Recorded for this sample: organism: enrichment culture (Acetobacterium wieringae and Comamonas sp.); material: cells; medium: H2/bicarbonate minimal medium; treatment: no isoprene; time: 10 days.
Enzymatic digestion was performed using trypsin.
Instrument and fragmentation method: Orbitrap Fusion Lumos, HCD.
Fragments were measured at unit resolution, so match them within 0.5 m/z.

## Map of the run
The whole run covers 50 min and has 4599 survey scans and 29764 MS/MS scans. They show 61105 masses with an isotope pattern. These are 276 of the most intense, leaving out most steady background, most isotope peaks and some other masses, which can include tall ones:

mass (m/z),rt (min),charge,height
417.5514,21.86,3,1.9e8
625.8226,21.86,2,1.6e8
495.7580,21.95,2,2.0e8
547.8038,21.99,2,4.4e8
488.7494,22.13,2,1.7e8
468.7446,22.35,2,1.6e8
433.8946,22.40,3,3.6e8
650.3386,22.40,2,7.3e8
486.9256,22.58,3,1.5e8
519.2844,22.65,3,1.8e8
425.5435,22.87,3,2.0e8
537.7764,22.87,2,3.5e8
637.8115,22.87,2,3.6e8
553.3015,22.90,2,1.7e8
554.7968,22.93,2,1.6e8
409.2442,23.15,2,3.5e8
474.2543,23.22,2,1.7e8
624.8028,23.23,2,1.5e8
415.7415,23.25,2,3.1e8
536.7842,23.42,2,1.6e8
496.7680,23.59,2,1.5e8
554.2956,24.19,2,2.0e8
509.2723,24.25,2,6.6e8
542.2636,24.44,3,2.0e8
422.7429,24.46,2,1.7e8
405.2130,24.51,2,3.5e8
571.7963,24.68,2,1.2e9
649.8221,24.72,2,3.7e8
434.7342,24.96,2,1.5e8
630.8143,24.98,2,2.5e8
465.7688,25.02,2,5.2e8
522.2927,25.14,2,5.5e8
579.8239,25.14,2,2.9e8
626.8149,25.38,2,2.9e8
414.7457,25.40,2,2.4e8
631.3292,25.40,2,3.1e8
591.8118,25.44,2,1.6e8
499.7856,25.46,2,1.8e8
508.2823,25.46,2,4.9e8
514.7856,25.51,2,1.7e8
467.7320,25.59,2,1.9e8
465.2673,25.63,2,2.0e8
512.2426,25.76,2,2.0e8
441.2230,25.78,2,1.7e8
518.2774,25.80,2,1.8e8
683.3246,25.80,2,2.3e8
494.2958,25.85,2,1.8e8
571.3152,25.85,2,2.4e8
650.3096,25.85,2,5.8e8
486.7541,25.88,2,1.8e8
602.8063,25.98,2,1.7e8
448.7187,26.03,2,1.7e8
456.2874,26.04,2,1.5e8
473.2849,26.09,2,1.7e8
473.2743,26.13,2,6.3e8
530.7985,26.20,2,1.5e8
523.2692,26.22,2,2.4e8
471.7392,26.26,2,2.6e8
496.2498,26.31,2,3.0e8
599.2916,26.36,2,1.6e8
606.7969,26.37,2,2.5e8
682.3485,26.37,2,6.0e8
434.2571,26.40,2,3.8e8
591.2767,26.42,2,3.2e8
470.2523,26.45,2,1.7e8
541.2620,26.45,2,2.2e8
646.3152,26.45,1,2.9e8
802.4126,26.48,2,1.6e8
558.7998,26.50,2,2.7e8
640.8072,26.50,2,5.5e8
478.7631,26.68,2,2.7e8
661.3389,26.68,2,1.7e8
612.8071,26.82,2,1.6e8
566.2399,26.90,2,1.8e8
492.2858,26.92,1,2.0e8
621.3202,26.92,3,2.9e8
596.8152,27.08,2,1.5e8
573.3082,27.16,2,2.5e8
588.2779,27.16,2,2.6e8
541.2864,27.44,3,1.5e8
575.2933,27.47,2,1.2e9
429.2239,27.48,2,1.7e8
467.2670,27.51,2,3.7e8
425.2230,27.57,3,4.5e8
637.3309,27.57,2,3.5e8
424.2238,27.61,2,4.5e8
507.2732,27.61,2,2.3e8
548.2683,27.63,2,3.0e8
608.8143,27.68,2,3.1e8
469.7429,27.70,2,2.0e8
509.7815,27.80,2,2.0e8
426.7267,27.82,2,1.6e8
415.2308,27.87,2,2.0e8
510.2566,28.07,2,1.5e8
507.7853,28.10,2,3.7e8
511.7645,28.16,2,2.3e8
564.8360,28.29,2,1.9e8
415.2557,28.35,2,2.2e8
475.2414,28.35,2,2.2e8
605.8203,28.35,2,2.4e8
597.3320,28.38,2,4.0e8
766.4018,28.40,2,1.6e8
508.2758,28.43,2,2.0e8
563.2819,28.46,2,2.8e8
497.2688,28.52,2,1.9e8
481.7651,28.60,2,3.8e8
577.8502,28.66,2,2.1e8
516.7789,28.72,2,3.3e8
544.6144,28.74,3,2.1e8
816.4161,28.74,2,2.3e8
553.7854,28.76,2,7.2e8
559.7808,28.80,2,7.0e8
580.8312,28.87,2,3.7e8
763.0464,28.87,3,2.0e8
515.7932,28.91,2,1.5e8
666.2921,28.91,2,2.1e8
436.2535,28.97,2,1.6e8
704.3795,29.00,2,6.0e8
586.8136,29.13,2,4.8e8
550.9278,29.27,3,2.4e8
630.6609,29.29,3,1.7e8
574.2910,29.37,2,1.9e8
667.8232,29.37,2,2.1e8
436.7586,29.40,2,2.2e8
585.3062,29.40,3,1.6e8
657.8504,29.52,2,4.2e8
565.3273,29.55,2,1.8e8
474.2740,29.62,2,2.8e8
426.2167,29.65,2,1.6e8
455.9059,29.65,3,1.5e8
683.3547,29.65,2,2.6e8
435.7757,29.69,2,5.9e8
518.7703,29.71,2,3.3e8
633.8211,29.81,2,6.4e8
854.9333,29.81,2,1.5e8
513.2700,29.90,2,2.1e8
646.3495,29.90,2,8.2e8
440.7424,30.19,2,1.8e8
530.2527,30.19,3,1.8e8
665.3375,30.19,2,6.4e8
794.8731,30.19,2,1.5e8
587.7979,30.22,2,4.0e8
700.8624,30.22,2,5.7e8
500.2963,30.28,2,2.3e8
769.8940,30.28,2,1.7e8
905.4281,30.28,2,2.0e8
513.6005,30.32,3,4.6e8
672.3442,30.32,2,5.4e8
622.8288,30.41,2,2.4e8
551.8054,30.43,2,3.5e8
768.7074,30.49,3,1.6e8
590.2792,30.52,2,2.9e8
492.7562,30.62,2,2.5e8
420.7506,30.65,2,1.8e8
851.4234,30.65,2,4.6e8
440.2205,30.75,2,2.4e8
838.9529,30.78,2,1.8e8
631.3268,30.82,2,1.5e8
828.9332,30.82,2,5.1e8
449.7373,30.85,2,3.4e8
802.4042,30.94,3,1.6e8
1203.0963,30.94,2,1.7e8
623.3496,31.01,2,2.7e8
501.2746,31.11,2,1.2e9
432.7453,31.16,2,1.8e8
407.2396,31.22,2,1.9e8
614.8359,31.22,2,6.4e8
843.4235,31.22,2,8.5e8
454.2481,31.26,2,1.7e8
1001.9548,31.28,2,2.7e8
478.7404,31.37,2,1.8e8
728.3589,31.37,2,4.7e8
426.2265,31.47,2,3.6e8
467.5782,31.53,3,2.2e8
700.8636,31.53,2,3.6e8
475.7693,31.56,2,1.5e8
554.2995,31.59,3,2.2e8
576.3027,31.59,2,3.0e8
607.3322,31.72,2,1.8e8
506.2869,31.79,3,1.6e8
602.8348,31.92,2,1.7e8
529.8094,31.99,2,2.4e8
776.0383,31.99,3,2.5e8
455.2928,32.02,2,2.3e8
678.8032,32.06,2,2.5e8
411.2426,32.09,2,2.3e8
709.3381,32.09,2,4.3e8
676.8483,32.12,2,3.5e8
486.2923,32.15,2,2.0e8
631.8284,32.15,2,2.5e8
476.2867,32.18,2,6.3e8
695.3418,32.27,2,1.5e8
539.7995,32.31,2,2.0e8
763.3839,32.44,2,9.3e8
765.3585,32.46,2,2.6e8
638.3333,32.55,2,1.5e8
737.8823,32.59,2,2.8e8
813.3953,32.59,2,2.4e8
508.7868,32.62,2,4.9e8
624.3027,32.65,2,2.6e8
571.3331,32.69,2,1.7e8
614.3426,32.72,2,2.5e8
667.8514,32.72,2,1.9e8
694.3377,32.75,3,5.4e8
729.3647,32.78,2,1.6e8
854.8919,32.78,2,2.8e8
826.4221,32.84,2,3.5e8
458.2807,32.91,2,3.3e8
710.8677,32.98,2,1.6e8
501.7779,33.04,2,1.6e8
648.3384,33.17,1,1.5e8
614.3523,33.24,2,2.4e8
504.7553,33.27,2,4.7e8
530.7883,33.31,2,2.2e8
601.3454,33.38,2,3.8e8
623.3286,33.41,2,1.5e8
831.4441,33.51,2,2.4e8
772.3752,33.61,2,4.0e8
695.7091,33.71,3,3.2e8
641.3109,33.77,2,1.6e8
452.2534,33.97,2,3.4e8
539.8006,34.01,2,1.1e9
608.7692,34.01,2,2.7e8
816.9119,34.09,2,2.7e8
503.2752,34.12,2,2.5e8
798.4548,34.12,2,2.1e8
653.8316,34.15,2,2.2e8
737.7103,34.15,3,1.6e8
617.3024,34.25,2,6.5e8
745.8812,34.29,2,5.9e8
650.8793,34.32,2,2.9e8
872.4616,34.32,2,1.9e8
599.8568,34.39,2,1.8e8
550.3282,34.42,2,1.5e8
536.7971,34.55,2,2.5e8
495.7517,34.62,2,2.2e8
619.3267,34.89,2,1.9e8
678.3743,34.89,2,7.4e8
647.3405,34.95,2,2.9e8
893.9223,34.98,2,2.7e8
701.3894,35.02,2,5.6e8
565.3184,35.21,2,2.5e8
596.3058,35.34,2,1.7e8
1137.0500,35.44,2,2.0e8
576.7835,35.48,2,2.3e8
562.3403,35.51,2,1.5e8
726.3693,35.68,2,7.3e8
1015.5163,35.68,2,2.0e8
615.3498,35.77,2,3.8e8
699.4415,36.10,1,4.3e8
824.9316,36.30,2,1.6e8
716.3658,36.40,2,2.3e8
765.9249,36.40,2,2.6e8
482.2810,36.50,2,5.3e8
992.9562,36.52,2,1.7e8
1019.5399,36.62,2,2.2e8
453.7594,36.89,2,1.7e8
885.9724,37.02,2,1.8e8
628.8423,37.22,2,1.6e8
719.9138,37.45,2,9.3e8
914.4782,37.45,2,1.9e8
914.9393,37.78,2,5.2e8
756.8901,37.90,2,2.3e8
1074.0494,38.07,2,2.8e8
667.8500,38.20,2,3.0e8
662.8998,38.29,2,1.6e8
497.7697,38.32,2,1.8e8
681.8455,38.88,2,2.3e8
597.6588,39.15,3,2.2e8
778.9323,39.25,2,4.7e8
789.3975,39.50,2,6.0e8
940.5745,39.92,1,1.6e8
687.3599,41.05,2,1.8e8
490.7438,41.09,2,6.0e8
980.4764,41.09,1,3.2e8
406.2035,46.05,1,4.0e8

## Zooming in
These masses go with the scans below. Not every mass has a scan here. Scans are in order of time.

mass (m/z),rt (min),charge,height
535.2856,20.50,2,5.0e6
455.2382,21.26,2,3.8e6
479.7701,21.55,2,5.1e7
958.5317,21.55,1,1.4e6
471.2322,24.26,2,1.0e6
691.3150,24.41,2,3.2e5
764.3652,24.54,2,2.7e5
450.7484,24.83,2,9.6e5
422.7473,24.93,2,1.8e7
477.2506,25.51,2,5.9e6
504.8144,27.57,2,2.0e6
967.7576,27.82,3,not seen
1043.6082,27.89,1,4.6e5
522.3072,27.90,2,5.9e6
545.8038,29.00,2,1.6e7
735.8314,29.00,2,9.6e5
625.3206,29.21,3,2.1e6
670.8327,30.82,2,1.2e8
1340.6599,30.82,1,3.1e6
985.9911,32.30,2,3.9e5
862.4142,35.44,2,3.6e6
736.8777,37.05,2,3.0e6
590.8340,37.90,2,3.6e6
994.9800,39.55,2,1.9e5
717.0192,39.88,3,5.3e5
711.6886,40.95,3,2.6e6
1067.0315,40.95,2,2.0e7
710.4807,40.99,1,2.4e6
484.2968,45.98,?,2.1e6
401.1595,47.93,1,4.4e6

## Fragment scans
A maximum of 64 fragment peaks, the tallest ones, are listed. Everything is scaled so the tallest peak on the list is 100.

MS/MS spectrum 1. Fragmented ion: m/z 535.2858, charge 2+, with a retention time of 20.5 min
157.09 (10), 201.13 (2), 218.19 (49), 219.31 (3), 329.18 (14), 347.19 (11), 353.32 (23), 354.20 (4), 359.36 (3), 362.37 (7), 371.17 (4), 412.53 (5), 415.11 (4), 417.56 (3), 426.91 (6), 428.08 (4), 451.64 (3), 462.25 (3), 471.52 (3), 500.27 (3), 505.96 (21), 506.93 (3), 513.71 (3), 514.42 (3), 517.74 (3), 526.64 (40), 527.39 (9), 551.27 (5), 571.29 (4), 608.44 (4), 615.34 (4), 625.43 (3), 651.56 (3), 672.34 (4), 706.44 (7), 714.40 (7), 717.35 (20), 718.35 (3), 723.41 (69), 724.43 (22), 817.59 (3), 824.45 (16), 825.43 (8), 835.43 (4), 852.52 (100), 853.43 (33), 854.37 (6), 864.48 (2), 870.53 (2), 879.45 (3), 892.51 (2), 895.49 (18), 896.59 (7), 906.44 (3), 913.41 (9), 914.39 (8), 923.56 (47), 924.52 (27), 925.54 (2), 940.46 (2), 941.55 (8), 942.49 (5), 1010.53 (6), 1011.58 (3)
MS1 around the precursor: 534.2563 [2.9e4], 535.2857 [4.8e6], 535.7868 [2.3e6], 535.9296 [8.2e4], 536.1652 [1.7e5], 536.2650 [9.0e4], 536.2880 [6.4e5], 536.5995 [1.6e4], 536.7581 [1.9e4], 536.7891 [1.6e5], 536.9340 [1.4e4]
Match: RPVPTGDEAK 99%
Identified fragments:
mz,ion
201.13,y2-NH3
218.19,y2
329.18,y3-H2O
347.19,y3
353.32,b3
354.20,b3 isotope
462.25,y4
526.64,parent-H2O++
551.27,b5
608.44,b6
706.44,b7-NH3
717.35,y7
718.35,y7 isotope
723.41,b7
724.43,b7 isotope
824.45,a8
835.43,b8-NH3
852.52,b8
853.43,b8 isotope
895.49,y9-H2O or a9
906.44,b9-NH3
913.41,y9
923.56,b9
924.52,b9 isotope

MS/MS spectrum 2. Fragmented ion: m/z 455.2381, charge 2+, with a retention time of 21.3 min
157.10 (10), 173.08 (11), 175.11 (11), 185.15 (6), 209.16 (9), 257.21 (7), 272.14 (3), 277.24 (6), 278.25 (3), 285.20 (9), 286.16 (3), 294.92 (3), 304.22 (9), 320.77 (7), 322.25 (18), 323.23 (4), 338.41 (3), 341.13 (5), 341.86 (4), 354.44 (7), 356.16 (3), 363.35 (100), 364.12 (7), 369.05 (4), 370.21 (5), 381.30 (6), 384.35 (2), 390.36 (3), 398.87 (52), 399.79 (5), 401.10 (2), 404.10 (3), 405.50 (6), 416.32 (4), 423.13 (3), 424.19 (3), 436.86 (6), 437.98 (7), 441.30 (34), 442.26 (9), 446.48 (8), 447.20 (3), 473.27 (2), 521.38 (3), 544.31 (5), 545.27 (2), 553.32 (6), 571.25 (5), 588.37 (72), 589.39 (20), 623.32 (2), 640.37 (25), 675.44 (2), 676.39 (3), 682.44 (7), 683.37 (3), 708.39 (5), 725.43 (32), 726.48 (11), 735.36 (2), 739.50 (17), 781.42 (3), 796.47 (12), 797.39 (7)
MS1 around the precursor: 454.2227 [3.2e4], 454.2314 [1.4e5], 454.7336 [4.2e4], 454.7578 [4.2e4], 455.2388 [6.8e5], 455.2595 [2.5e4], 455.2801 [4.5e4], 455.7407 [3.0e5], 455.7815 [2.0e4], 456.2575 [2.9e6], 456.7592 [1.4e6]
Match: IAHFHER 99%
Identified fragments:
mz,ion
157.10,a2 or y1-H2O
175.11,y1
185.15,b2
304.22,y2 or b3-H2O
322.25,b3
363.35,y5++
398.87,y6++
441.30,y3
442.26,y3 isotope
588.37,y4
589.39,y4 isotope
708.39,y5-NH3
725.43,y5
726.48,y5 isotope
735.36,b6
796.47,y6
797.39,y6 isotope

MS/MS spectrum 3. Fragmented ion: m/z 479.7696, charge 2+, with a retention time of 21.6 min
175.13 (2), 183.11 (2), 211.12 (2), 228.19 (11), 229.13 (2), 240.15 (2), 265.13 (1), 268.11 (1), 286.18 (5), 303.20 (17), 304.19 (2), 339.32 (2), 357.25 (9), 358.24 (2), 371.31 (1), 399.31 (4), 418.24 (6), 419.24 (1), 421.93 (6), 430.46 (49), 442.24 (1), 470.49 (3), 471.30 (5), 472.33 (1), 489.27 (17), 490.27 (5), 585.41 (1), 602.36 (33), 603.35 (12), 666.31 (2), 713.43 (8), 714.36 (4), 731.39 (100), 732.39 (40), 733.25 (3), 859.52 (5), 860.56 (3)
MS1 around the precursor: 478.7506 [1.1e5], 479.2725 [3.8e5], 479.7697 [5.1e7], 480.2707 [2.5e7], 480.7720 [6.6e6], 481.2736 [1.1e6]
Match: VKELADGAR 99%
Identified fragments:
mz,ion
175.13,y1
228.19,b2
286.18,y3-NH3
303.20,y3
357.25,b3
358.24,b3 isotope
418.24,y4
419.24,y4 isotope
430.46,y8++
470.49,b4
489.27,y5
490.27,y5 isotope
602.36,y6
603.35,y6 isotope
731.39,y7
732.39,y7 isotope
859.52,y8
860.56,y8 isotope

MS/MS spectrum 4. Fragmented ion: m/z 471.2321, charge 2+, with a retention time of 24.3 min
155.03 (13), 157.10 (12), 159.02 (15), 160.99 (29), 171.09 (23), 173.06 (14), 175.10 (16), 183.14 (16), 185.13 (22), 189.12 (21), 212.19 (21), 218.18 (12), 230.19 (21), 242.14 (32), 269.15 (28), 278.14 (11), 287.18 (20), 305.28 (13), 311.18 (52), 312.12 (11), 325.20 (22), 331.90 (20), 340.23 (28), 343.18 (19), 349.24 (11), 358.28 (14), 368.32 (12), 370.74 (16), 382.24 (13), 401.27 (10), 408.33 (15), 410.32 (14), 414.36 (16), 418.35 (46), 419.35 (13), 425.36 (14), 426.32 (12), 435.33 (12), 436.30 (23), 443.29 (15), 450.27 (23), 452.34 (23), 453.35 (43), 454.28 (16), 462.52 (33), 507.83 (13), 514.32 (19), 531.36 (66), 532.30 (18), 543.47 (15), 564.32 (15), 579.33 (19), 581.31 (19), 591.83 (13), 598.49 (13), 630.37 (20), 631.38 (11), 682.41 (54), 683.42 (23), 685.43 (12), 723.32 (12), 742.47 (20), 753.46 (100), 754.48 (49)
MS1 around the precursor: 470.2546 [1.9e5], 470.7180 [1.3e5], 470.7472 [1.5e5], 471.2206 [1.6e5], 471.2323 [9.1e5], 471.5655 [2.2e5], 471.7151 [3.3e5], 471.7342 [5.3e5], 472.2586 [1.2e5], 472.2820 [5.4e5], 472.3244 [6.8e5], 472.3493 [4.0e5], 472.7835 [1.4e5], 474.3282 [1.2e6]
Match: STATEFSAK 99%
Identified fragments:
mz,ion
171.09,b2-H2O
189.12,b2
218.18,y2
242.14,b3-H2O
305.28,y3
343.18,b4-H2O
452.34,y4
462.52,parent-H2O++
581.31,y5
682.41,y6
683.42,y6 isotope
753.46,y7
754.48,y7 isotope

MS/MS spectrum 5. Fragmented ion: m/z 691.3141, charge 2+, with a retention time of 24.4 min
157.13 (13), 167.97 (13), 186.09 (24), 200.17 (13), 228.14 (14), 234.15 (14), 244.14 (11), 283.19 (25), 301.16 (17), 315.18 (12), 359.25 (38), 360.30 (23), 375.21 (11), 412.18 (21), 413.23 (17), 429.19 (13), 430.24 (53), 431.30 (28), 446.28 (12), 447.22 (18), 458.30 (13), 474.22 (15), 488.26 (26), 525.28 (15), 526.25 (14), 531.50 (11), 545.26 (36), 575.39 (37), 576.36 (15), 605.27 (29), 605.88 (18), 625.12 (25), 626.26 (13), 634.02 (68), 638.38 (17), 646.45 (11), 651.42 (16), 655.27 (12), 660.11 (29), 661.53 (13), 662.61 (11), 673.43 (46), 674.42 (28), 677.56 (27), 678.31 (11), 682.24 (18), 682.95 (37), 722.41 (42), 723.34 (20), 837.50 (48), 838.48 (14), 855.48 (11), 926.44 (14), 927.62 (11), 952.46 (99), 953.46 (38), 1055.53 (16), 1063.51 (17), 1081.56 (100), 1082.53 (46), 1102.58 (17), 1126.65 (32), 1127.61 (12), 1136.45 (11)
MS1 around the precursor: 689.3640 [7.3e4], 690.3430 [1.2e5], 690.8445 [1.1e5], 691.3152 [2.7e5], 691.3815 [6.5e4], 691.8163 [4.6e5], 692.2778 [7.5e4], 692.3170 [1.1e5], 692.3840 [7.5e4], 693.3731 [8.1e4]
Match: DGKEDDFSGAGGVK 99%
Identified fragments:
mz,ion
228.14,y2-H2O
283.19,b3-H2O
301.16,b3
360.30,y4
412.18,b4-H2O
430.24,b4
431.30,y5
488.26,y6
545.26,b5
575.39,y7
576.36,y7 isotope
634.02,y13++
682.24,parent-H2O++
722.41,y8
723.34,y8 isotope
837.50,y9
838.48,y9 isotope
952.46,y10
953.46,y10 isotope
1063.51,y11-H2O
1081.56,y11
1082.53,y11 isotope
1136.45,b12

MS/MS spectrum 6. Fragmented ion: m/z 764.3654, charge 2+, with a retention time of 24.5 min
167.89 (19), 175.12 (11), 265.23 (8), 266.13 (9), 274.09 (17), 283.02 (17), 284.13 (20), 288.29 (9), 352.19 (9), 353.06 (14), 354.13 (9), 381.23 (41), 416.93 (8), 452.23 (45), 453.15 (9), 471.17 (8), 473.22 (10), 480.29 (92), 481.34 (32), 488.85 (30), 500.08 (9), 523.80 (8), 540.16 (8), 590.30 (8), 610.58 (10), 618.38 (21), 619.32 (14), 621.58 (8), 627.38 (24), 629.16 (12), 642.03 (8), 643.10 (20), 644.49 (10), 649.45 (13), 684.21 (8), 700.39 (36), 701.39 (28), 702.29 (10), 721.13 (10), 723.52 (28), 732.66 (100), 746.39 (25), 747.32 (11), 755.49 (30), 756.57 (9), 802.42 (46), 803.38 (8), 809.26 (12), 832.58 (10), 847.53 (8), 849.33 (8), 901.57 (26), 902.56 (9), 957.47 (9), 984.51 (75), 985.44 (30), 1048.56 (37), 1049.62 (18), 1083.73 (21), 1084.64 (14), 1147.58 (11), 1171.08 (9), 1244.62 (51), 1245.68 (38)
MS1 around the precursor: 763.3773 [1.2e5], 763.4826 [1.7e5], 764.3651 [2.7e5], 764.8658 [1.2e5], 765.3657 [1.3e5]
Match: AGDHVM[Oxidation]VTGSPGEVR 99%
Identified fragments:
mz,ion
175.12,y1
381.23,b4
480.29,b5
481.34,b5 isotope
627.38,b6 or y6-NH3
643.10,y12++
644.49,y6
700.39,y13++
701.39,y7
702.29,y7 isotope
755.49,parent-H2O++
802.42,y8
803.38,y8 isotope
901.57,y9
902.56,y9 isotope
1048.56,y10
1049.62,y10 isotope
1147.58,y11

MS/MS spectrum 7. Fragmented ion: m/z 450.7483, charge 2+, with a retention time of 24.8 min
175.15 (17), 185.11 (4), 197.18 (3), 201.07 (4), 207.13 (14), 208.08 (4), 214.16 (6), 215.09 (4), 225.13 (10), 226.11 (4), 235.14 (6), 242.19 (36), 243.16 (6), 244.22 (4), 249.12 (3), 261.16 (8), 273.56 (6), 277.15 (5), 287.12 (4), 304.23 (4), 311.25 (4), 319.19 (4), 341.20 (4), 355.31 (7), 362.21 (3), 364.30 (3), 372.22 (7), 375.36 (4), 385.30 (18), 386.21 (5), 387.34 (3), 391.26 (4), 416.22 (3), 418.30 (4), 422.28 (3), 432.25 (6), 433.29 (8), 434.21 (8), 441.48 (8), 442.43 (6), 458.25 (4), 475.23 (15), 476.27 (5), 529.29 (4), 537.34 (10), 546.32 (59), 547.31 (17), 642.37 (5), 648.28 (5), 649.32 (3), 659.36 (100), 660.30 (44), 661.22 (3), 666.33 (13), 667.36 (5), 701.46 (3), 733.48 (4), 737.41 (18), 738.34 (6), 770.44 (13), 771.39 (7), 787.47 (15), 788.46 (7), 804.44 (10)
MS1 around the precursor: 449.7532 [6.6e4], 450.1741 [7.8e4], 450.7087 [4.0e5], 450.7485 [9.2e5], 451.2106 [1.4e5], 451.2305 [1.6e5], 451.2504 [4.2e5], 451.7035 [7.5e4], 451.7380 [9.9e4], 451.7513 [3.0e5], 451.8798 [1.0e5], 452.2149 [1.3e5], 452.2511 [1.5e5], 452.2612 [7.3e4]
Match: IQIAGNER 98%
Identified fragments:
mz,ion
175.15,y1
214.16,a2
225.13,b2-NH3
242.19,b2
304.23,y2
355.31,b3
385.30,y7-H2O++
418.30,y3
458.25,y4-NH3
475.23,y4
476.27,y4 isotope
529.29,y5-NH3
546.32,y5
547.31,y5 isotope
642.37,y6-NH3
659.36,y6
660.30,y6 isotope
770.44,y7-NH3
771.39,y7-NH3 isotope
787.47,y7
788.46,y7 isotope

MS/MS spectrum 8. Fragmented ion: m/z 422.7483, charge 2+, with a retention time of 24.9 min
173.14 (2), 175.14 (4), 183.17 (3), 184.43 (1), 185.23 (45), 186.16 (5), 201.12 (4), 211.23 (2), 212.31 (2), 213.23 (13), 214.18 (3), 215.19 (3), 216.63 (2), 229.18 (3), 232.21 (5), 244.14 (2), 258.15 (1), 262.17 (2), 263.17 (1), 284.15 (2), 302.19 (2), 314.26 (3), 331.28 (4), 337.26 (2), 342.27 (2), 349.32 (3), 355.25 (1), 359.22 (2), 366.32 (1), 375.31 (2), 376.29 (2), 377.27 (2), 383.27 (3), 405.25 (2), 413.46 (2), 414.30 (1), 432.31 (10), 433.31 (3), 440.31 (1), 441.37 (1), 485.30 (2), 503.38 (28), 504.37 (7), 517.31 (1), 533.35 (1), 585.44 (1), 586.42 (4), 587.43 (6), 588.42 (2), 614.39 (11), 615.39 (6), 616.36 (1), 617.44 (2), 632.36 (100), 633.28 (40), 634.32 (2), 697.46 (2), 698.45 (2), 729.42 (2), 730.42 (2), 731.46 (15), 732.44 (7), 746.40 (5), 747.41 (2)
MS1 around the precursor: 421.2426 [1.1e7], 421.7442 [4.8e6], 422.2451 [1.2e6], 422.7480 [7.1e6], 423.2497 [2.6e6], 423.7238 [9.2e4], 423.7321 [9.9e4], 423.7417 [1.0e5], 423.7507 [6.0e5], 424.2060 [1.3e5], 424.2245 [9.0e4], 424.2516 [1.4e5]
Match: LVEATVGR 99%
Identified fragments:
mz,ion
175.14,y1
185.23,a2
213.23,b2
232.21,y2
331.28,y3
342.27,b3
432.31,y4
433.31,y4 isotope
503.38,y5
504.37,y5 isotope
614.39,y6-H2O
632.36,y6
633.28,y6 isotope
731.46,y7
732.44,y7 isotope

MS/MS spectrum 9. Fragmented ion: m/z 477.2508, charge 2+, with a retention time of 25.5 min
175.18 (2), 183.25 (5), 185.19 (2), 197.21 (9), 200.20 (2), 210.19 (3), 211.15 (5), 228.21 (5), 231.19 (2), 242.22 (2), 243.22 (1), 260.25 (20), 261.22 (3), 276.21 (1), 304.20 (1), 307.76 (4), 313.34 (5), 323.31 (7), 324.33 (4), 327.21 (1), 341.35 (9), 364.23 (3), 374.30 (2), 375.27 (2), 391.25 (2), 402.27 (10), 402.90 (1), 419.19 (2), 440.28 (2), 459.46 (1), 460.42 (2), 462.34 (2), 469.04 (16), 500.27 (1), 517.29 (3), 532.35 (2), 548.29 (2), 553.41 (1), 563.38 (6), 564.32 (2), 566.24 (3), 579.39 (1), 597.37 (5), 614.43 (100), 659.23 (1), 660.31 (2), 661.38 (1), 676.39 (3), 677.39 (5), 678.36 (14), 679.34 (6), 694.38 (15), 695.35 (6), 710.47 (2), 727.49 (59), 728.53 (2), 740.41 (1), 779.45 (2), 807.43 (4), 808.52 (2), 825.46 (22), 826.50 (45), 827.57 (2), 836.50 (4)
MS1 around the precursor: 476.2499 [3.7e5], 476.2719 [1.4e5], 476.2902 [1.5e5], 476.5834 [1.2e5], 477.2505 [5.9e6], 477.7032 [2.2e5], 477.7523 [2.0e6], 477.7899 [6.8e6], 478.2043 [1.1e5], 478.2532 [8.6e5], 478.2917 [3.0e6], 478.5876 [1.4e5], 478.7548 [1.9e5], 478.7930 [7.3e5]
Match: KFDTSDLK 99%
Identified fragments:
mz,ion
242.22,y2-H2O
260.25,y2
391.25,b3
563.38,y5
564.32,y5 isotope
676.39,b6-H2O
677.39,b6-NH3
678.36,y6
679.34,y6 isotope
694.38,b6
695.35,b6 isotope
825.46,y7

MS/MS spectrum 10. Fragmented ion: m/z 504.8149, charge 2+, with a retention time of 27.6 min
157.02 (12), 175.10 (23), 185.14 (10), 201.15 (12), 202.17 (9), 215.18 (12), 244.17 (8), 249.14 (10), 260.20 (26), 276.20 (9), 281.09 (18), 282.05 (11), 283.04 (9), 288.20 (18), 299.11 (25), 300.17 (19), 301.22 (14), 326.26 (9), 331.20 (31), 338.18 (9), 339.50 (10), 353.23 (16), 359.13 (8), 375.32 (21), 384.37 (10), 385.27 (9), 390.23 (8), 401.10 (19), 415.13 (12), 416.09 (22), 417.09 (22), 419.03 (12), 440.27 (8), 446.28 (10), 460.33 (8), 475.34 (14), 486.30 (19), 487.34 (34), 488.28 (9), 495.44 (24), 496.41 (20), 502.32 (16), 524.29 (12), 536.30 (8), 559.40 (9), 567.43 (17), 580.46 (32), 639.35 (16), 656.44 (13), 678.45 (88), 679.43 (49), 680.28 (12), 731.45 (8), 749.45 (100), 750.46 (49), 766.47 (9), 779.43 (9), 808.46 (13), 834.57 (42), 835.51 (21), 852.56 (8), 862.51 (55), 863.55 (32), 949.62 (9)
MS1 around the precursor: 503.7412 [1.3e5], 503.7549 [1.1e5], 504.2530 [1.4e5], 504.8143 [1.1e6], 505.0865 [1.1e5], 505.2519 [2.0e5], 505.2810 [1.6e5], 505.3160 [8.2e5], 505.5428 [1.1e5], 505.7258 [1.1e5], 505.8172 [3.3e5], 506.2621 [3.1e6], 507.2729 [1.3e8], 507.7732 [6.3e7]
Match: RPVPIDAIK 99%
Identified fragments:
mz,ion
260.20,y2
331.20,y3
353.23,b3
446.28,y4
559.40,y5
639.35,y6-NH3
656.44,y6
678.45,b6
679.43,b6 isotope
731.45,b7-H2O
749.45,b7
750.46,b7 isotope
852.56,y8
862.51,b8
863.55,b8 isotope

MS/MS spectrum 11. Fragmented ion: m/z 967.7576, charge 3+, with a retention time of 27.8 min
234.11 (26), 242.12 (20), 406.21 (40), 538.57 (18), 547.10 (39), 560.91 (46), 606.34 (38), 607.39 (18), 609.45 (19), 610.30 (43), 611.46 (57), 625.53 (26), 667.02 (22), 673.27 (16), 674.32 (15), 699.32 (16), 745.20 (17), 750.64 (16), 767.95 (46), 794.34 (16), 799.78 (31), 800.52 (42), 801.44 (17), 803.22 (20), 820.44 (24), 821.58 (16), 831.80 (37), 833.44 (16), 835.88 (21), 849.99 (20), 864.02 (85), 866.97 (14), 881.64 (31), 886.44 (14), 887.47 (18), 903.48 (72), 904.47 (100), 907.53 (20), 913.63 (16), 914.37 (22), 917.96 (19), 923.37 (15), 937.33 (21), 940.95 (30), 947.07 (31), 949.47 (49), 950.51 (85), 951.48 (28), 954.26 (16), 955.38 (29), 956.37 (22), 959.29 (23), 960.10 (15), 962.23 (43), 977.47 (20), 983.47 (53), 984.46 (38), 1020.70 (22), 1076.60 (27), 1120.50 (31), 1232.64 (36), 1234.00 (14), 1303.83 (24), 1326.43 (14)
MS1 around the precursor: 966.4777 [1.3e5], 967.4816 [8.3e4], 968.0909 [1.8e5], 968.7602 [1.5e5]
Match: TREGNDFYHEM[Oxidation]SDAGVVNQESLGDSK 99%
Identified fragments:
mz,ion
234.11,y2
406.21,y4
560.91,b9++
606.34,y6
607.39,y6 isotope
609.45,b16+++
625.53,b10++
673.27,b6
799.78,b13++
820.44,b7
821.58,b7 isotope
864.02,b15++
904.47,b16-H2O++
913.63,b16++
977.47,y9
983.47,b8
984.46,b8 isotope
1076.60,y10
1120.50,b9
1232.64,y12

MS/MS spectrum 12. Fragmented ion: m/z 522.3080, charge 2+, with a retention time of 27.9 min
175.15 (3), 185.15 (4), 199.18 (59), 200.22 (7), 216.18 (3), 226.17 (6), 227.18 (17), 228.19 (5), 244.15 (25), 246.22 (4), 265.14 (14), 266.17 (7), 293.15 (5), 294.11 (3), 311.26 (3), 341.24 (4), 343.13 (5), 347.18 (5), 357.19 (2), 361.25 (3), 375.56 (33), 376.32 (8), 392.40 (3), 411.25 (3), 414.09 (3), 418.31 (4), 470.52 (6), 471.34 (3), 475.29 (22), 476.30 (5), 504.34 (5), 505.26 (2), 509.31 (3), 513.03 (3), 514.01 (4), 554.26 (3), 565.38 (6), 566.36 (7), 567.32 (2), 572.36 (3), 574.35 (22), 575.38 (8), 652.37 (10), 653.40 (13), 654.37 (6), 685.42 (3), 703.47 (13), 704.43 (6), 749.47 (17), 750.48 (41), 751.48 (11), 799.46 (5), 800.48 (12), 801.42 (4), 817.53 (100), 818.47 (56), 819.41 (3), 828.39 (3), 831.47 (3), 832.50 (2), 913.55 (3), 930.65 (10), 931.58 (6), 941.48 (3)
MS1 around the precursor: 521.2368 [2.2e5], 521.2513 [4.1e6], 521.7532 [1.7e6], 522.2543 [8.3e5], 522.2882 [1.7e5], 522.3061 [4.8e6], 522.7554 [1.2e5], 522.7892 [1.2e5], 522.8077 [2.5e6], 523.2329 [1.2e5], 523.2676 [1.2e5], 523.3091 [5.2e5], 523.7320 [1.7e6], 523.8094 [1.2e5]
Match: LINEVGATVK 99%
Identified fragments:
mz,ion
199.18,a2
227.18,b2
246.22,y2
341.24,b3
347.18,y3
418.31,y4
475.29,y5
476.30,y5 isotope
574.35,y6
575.38,y6 isotope
685.42,y7-H2O
703.47,y7
704.43,y7 isotope
799.46,y8-H2O
800.48,y8-NH3
801.42,y8-NH3 isotope
817.53,y8
818.47,y8 isotope
913.55,y9-NH3
930.65,y9
931.58,y9 isotope

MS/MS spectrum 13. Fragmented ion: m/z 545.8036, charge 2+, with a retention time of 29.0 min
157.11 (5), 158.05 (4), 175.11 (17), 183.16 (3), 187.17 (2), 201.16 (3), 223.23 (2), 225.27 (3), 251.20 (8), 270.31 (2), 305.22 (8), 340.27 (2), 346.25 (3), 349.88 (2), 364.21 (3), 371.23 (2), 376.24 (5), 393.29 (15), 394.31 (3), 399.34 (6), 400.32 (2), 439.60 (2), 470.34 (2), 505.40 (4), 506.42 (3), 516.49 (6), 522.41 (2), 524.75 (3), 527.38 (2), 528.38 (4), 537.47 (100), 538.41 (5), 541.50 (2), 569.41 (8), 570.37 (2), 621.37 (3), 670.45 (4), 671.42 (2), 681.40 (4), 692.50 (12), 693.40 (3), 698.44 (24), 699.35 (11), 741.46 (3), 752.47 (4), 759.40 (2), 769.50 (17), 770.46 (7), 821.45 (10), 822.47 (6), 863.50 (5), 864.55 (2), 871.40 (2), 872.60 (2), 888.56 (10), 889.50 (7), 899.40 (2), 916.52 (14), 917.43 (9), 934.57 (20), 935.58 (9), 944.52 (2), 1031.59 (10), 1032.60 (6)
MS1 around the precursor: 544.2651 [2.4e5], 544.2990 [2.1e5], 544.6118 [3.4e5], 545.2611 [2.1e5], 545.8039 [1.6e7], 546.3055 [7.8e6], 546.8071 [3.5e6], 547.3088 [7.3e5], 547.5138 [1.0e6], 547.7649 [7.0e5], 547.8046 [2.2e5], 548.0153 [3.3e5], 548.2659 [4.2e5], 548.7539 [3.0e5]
Match: RLEAVEAFR 99%
Identified fragments:
mz,ion
157.11,y1-H2O
175.11,y1
305.22,y2-NH3
376.24,y3-NH3
393.29,y3
394.31,y3 isotope
399.34,b3
400.32,b3 isotope
470.34,b4
569.41,b5
570.37,b5 isotope
621.37,y5
670.45,a6
681.40,b6-NH3
692.50,y6
693.40,y6 isotope
698.44,b6
699.35,b6 isotope
741.46,a7
752.47,b7-NH3
769.50,b7
770.46,b7 isotope
821.45,y7
822.47,y7 isotope
888.56,a8
916.52,b8
917.43,b8 isotope
934.57,y8
935.58,y8 isotope

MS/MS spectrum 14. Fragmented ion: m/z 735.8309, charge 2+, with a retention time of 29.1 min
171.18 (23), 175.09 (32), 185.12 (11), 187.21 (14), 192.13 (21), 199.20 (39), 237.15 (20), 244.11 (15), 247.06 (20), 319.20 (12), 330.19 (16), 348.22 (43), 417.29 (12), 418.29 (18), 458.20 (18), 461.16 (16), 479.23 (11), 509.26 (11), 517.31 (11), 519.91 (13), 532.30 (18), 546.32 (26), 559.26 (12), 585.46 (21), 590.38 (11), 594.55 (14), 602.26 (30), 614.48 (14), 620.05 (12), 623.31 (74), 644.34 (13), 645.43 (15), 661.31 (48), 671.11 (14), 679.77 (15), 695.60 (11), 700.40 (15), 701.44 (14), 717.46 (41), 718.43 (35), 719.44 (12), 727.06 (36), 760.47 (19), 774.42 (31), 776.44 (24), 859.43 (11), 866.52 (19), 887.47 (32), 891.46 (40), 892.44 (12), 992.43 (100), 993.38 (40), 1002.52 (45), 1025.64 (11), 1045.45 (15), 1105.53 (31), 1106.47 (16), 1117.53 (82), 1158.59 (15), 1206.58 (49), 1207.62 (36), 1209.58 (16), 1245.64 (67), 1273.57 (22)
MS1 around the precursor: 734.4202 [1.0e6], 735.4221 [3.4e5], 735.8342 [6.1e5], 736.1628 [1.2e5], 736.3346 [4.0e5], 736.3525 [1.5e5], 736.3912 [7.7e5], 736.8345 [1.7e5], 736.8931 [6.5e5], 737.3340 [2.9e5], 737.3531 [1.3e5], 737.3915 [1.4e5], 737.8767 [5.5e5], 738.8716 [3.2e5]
Match: YTTLTDDEIEDR 99%
Identified fragments:
mz,ion
175.09,y1
237.15,a2
247.06,b2-H2O
348.22,b3-H2O
479.23,b4
532.30,y4
644.34,y5-NH3
661.31,y5
727.06,parent-H2O++
776.44,y6
891.46,y7
892.44,y7 isotope
992.43,y8
993.38,y8 isotope
1105.53,y9
1106.47,y9 isotope
1206.58,y10
1207.62,y10 isotope

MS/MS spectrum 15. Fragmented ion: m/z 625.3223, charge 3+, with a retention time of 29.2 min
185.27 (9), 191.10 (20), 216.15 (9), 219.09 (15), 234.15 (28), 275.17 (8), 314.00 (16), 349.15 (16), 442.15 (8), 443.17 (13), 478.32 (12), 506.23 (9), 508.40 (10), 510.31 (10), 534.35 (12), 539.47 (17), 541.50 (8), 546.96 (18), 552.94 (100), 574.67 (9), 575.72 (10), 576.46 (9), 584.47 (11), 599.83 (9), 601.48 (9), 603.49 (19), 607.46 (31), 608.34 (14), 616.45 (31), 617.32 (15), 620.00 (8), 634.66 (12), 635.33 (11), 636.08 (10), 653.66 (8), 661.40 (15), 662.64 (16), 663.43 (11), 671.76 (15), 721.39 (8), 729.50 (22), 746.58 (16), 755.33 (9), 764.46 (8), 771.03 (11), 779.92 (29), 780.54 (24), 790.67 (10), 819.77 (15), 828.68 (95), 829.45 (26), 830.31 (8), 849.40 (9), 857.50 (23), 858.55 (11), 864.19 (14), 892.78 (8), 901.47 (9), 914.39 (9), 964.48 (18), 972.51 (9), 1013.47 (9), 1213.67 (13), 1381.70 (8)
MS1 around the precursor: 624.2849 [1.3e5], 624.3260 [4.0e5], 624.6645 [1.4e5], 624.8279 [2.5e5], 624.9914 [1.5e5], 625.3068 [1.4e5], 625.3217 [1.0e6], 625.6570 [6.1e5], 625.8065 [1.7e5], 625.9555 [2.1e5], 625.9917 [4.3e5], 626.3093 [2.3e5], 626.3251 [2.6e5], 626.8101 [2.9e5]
Match: FAPTDEPEKIENDIKK 99%
Identified fragments:
mz,ion
191.10,a2
219.09,b2
275.17,y2
508.40,b9++
552.94,y14+++
607.46,y10++
661.40,b6
671.76,y11++
729.50,y12++ or y6-NH3
746.58,y6
779.92,y13++
828.68,y14++
864.19,y15++
1213.67,y10

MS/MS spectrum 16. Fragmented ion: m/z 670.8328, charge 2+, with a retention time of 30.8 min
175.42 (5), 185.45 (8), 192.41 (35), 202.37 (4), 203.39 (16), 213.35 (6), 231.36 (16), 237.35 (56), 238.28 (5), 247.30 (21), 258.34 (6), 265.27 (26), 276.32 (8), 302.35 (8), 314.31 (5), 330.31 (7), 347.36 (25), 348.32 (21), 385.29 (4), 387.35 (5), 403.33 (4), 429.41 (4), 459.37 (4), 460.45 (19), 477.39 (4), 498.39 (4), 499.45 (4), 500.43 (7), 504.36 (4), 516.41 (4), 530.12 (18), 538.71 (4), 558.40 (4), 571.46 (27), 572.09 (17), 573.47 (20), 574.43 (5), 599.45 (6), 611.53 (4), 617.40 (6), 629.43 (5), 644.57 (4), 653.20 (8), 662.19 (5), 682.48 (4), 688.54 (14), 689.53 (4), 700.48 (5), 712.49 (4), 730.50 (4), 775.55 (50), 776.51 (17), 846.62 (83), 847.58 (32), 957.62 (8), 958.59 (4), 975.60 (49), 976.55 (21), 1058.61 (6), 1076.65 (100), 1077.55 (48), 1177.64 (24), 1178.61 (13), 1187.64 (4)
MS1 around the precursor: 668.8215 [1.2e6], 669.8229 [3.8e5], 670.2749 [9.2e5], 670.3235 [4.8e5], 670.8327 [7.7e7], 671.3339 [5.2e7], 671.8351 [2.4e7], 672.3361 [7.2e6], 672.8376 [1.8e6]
Match: YTTEASDLLAEK 99%
Identified fragments:
mz,ion
237.35,a2
247.30,b2-H2O
258.34,y2-H2O
265.27,b2
276.32,y2
330.31,y3-NH3
347.36,y3
460.45,y4
477.39,b4-H2O
530.12,y10-H2O++
573.47,y5
574.43,y5 isotope
688.54,y6
689.53,y6 isotope
775.55,y7
776.51,y7 isotope
846.62,y8
847.58,y8 isotope
957.62,y9-H2O
975.60,y9
1058.61,y10-H2O
1076.65,y10
1077.55,y10 isotope
1177.64,y11
1178.61,y11 isotope

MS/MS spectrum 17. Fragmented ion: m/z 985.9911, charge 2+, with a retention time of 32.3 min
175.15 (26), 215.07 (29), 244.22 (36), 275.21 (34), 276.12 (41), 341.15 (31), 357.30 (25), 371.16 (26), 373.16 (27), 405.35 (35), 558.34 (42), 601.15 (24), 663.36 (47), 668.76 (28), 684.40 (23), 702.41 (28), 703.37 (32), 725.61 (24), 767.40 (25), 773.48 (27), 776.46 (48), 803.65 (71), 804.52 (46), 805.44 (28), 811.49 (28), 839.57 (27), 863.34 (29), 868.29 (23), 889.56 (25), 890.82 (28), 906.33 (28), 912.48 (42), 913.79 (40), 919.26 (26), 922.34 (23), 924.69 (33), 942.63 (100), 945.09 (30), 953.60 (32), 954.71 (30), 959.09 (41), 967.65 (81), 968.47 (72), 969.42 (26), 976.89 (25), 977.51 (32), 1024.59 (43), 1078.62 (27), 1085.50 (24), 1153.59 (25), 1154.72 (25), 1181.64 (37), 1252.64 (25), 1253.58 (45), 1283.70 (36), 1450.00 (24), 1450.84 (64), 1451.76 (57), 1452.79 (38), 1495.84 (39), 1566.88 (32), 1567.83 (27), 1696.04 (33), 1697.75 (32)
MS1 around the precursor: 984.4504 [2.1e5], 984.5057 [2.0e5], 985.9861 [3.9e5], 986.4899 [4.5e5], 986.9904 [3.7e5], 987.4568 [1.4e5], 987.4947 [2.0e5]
Match: FKEANEAYEILSDADKK 99%
Identified fragments:
mz,ion
275.21,y2
276.12,b2
373.16,y3-NH3
405.35,b3
663.36,y6
702.41,b6-NH3
773.48,b7-NH3
776.46,y7
839.57,y15-H2O++
889.56,y8
912.48,y16++
953.60,b8
976.89,parent-H2O++
1181.64,y10
1252.64,y11
1495.84,y13
1566.88,y14
1567.83,y14 isotope
1696.04,y15

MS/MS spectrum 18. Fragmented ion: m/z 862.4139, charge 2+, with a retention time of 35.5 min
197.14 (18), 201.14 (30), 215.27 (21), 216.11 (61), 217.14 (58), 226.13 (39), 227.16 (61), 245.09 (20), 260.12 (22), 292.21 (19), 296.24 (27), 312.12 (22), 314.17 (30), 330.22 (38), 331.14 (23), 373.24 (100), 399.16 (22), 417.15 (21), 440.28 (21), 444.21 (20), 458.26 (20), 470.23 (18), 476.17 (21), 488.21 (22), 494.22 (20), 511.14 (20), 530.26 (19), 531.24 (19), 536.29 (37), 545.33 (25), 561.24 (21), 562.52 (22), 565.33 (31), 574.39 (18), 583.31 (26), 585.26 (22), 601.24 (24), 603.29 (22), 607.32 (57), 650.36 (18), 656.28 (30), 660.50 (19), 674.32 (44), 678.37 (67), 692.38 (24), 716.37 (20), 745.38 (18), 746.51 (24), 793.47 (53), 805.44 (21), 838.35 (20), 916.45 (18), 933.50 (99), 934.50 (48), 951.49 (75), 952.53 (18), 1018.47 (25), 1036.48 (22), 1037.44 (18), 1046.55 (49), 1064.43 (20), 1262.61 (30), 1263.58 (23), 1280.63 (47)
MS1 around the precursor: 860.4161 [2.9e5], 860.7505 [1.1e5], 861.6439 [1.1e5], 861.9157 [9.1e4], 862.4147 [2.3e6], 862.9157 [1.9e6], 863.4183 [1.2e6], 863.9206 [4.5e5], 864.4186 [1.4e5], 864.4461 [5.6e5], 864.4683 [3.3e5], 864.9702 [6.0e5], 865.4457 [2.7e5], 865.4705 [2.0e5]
Match: LMQYAADGTITDISQP 99%
Identified fragments:
mz,ion
226.13,y2-H2O
227.16,b2-H2O
245.09,b2
314.17,y3-NH3
373.24,b3
444.21,y4
536.29,b4
607.32,b5
650.36,a6
660.50,y6 or b6-H2O
678.37,b6
793.47,b7
933.50,b9-H2O
934.50,b9-H2O isotope
951.49,b9
952.53,b9 isotope
1046.55,y10
1064.43,b10
1262.61,b12-H2O
1280.63,b12

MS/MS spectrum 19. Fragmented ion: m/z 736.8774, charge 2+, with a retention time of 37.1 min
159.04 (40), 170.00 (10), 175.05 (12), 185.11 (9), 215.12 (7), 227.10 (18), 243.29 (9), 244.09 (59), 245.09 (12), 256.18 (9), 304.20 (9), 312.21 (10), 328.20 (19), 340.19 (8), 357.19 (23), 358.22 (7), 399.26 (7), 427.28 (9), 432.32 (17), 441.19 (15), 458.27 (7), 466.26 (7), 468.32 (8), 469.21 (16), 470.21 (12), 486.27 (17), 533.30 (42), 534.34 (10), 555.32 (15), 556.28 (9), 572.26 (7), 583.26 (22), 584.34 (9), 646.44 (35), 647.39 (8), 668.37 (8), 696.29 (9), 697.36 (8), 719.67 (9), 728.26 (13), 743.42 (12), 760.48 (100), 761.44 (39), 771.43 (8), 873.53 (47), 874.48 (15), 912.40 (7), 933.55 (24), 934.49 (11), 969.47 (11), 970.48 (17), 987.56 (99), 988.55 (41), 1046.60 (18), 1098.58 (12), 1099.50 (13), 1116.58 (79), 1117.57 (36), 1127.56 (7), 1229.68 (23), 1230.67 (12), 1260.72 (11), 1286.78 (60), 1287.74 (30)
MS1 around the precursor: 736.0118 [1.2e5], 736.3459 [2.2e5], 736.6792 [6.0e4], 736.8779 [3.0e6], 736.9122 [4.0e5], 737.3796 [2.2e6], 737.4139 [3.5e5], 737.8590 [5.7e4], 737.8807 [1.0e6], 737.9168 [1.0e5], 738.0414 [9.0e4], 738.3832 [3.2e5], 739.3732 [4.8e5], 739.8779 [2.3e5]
Match: WGLENLNLTQER 99%
Identified fragments:
mz,ion
175.05,y1
244.09,b2
304.20,y2
357.19,b3
358.22,b3 isotope
432.32,y3
458.27,a4
468.32,b4-H2O
486.27,b4
533.30,y4
534.34,y4 isotope
572.26,a5
583.26,b5-NH3
584.34,b5-NH3 isotope
646.44,y5
647.39,y5 isotope
696.29,b6-NH3
743.42,y6-NH3
760.48,y6
761.44,y6 isotope
873.53,y7
874.48,y7 isotope
912.40,a8
970.48,y8-NH3
987.56,y8
988.55,y8 isotope
1098.58,y9-H2O
1116.58,y9
1117.57,y9 isotope
1229.68,y10
1230.67,y10 isotope
1286.78,y11
1287.74,y11 isotope

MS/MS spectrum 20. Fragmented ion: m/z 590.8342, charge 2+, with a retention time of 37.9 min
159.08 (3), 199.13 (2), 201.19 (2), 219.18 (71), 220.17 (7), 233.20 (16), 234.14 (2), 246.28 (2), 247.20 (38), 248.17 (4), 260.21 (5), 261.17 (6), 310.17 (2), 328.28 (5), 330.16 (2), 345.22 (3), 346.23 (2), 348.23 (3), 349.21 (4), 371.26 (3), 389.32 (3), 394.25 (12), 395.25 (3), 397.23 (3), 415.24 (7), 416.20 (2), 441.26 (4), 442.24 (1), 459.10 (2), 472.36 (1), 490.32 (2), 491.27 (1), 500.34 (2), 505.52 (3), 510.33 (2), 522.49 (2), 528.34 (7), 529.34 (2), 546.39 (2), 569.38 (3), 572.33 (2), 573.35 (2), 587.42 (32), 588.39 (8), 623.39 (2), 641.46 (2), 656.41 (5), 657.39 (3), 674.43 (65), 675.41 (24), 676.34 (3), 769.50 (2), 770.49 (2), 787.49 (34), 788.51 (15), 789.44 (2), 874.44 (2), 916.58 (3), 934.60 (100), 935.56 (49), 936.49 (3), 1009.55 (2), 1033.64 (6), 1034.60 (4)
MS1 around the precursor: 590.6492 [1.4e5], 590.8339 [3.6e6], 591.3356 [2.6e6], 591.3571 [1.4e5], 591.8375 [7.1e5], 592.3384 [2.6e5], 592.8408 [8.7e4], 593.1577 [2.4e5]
Match: FVFISPTELK 99%
Identified fragments:
mz,ion
219.18,a2
247.20,b2
260.21,y2
371.26,y3-H2O
389.32,y3
394.25,b3
395.25,b3 isotope
490.32,y4
569.38,y5-H2O
587.42,y5
588.39,y5 isotope
656.41,y6-H2O
674.43,y6
675.41,y6 isotope
769.50,y7-H2O
787.49,y7
788.51,y7 isotope
916.58,y8-H2O
934.60,y8
935.56,y8 isotope
1033.64,y9
1034.60,b9

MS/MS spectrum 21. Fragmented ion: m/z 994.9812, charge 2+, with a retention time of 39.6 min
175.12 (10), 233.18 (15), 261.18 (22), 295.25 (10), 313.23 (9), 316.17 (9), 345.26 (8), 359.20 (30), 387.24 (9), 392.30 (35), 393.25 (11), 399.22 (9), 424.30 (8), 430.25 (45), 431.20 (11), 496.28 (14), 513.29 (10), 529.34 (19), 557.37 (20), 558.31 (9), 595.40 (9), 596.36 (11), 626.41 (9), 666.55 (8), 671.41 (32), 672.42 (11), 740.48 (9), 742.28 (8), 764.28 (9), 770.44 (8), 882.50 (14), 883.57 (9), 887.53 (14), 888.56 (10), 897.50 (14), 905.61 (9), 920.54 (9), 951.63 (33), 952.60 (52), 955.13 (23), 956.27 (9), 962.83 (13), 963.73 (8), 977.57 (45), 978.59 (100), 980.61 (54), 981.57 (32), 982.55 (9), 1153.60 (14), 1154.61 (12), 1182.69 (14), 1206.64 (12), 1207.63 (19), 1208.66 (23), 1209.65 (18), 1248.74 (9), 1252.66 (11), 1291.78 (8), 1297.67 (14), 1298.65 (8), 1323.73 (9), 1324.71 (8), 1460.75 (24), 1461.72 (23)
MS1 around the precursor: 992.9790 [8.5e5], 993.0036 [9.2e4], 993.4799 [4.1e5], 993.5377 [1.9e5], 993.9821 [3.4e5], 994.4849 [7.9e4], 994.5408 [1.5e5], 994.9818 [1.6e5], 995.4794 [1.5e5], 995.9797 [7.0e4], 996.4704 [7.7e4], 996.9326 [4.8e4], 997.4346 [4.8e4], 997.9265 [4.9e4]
Match: [Carbamyl]-SIDAVYDSDPLVNPDAVR 90%
Identified fragments:
mz,ion
175.12,y1
345.26,y3
359.20,b3
430.25,b4
431.20,b4 isotope
529.34,b5
557.37,y5
558.31,y5 isotope
671.41,y6
672.42,y6 isotope
770.44,y7
883.57,y8
980.61,y9
981.57,y9 isotope
1182.69,y11
1297.67,y12
1298.65,y12 isotope
1460.75,y13
1461.72,y13 isotope

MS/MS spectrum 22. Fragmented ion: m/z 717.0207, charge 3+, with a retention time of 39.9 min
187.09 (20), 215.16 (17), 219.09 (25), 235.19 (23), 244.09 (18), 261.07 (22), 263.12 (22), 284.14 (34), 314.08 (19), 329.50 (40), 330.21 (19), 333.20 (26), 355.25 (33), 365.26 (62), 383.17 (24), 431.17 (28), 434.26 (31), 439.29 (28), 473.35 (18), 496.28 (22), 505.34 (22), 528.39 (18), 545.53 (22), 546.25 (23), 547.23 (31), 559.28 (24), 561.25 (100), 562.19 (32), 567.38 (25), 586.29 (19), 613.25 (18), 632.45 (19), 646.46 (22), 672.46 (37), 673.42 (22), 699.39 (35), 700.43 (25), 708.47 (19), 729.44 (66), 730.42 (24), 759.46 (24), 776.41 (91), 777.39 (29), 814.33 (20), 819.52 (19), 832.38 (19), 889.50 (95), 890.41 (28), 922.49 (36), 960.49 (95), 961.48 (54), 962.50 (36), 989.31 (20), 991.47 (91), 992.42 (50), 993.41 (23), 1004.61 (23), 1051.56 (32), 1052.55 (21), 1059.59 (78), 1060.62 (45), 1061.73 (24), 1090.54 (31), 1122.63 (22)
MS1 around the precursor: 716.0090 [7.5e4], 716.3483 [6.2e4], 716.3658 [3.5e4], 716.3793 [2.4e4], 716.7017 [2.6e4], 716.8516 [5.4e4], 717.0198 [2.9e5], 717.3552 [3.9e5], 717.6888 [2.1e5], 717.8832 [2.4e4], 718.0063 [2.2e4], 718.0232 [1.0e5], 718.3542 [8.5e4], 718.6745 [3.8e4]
Match: LM[Oxidation]ADNPAFDVVAINDLTDAK 99%
Identified fragments:
mz,ion
261.07,b2
333.20,y3
434.26,y4
546.25,b10++
547.23,y5
561.25,b5
562.19,b5 isotope
586.29,b11-H2O++
729.44,b7
730.42,b7 isotope
776.41,y7
777.39,y7 isotope
889.50,y8
890.41,y8 isotope
960.49,y9
961.48,y9 isotope
991.47,b9
992.42,b9 isotope
1059.59,y10
1060.62,y10 isotope
1090.54,b10

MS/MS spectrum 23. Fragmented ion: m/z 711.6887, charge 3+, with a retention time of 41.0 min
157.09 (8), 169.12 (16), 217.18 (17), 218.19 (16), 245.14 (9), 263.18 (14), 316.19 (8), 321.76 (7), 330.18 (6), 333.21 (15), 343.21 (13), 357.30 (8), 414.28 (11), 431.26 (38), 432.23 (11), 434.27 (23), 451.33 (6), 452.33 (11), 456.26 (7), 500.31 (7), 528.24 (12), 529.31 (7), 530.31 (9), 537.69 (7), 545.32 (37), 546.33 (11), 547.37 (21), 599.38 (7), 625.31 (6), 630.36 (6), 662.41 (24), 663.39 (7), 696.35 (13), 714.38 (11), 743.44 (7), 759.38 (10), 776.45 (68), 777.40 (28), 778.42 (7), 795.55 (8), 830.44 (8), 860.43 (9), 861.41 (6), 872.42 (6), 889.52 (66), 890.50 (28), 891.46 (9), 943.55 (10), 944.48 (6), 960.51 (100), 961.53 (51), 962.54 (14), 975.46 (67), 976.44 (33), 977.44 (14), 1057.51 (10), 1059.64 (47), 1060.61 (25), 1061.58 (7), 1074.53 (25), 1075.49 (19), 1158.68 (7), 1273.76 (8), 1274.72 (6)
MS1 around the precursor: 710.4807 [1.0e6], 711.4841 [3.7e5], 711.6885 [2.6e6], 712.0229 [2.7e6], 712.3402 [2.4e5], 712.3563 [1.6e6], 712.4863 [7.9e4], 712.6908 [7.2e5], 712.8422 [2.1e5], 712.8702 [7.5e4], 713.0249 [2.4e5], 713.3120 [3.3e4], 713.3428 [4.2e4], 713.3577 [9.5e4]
Against scan 22, the neutral mass is about 16.00 Da lighter. The peaks in common include that scan's y3, y4, y5, y7, y8, y9 and y10. Shifted by that mass: that scan's b2 to 245.14, b5 to 545.32, b9 to 975.46, b10 to 1074.53.
Match: LMADNPAFDVVAINDLTDAK 99%
Identified fragments:
mz,ion
217.18,a2
218.19,y2
245.14,b2
321.76,b6++
333.21,y3
357.30,b7++
431.26,b4
432.23,b4 isotope
434.27,y4
528.24,b5-NH3
530.31,y10++ or y5-NH3
537.69,b10++
545.32,b5
546.33,b5 isotope
547.37,y5
625.31,b6-NH3
662.41,y6
663.39,y6 isotope
696.35,b7-NH3
759.38,y7-NH3
776.45,y7
777.40,y7 isotope
860.43,b8
861.41,b8 isotope
872.42,y8-NH3
889.52,y8
890.50,y8 isotope
943.55,y9-NH3
944.48,y9-NH3 isotope
960.51,y9
961.53,y9 isotope
975.46,b9
976.44,b9 isotope
1057.51,b10-NH3
1059.64,y10
1060.61,y10 isotope
1074.53,b10
1075.49,b10 isotope
1158.68,y11
1273.76,y12
1274.72,y12 isotope

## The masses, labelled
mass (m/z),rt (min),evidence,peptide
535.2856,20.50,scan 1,RPVPTGDEAK
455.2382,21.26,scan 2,IAHFHER
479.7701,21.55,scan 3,VKELADGAR
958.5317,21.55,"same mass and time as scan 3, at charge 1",VKELADGAR
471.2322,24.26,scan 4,STATEFSAK
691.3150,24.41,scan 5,DGKEDDFSGAGGVK
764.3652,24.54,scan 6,AGDHVM[Oxidation]VTGSPGEVR
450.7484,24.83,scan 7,IQIAGNER
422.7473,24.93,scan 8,LVEATVGR
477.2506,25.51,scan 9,KFDTSDLK
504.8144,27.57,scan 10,RPVPIDAIK
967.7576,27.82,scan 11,TREGNDFYHEM[Oxidation]SDAGVVNQESLGDSK
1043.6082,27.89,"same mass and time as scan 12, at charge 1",LINEVGATVK
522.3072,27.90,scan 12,LINEVGATVK
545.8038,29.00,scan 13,RLEAVEAFR
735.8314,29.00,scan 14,YTTLTDDEIEDR
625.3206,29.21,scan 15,FAPTDEPEKIENDIKK
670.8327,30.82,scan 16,YTTEASDLLAEK
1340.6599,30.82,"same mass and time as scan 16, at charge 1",YTTEASDLLAEK
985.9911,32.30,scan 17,FKEANEAYEILSDADKK
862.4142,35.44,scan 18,LMQYAADGTITDISQP
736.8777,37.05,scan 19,WGLENLNLTQER
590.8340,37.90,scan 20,FVFISPTELK
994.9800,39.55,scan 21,[Carbamyl]-SIDAVYDSDPLVNPDAVR
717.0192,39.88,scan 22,LM[Oxidation]ADNPAFDVVAINDLTDAK
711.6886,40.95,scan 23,LMADNPAFDVVAINDLTDAK
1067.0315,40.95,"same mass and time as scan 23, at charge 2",LMADNPAFDVVAINDLTDAK
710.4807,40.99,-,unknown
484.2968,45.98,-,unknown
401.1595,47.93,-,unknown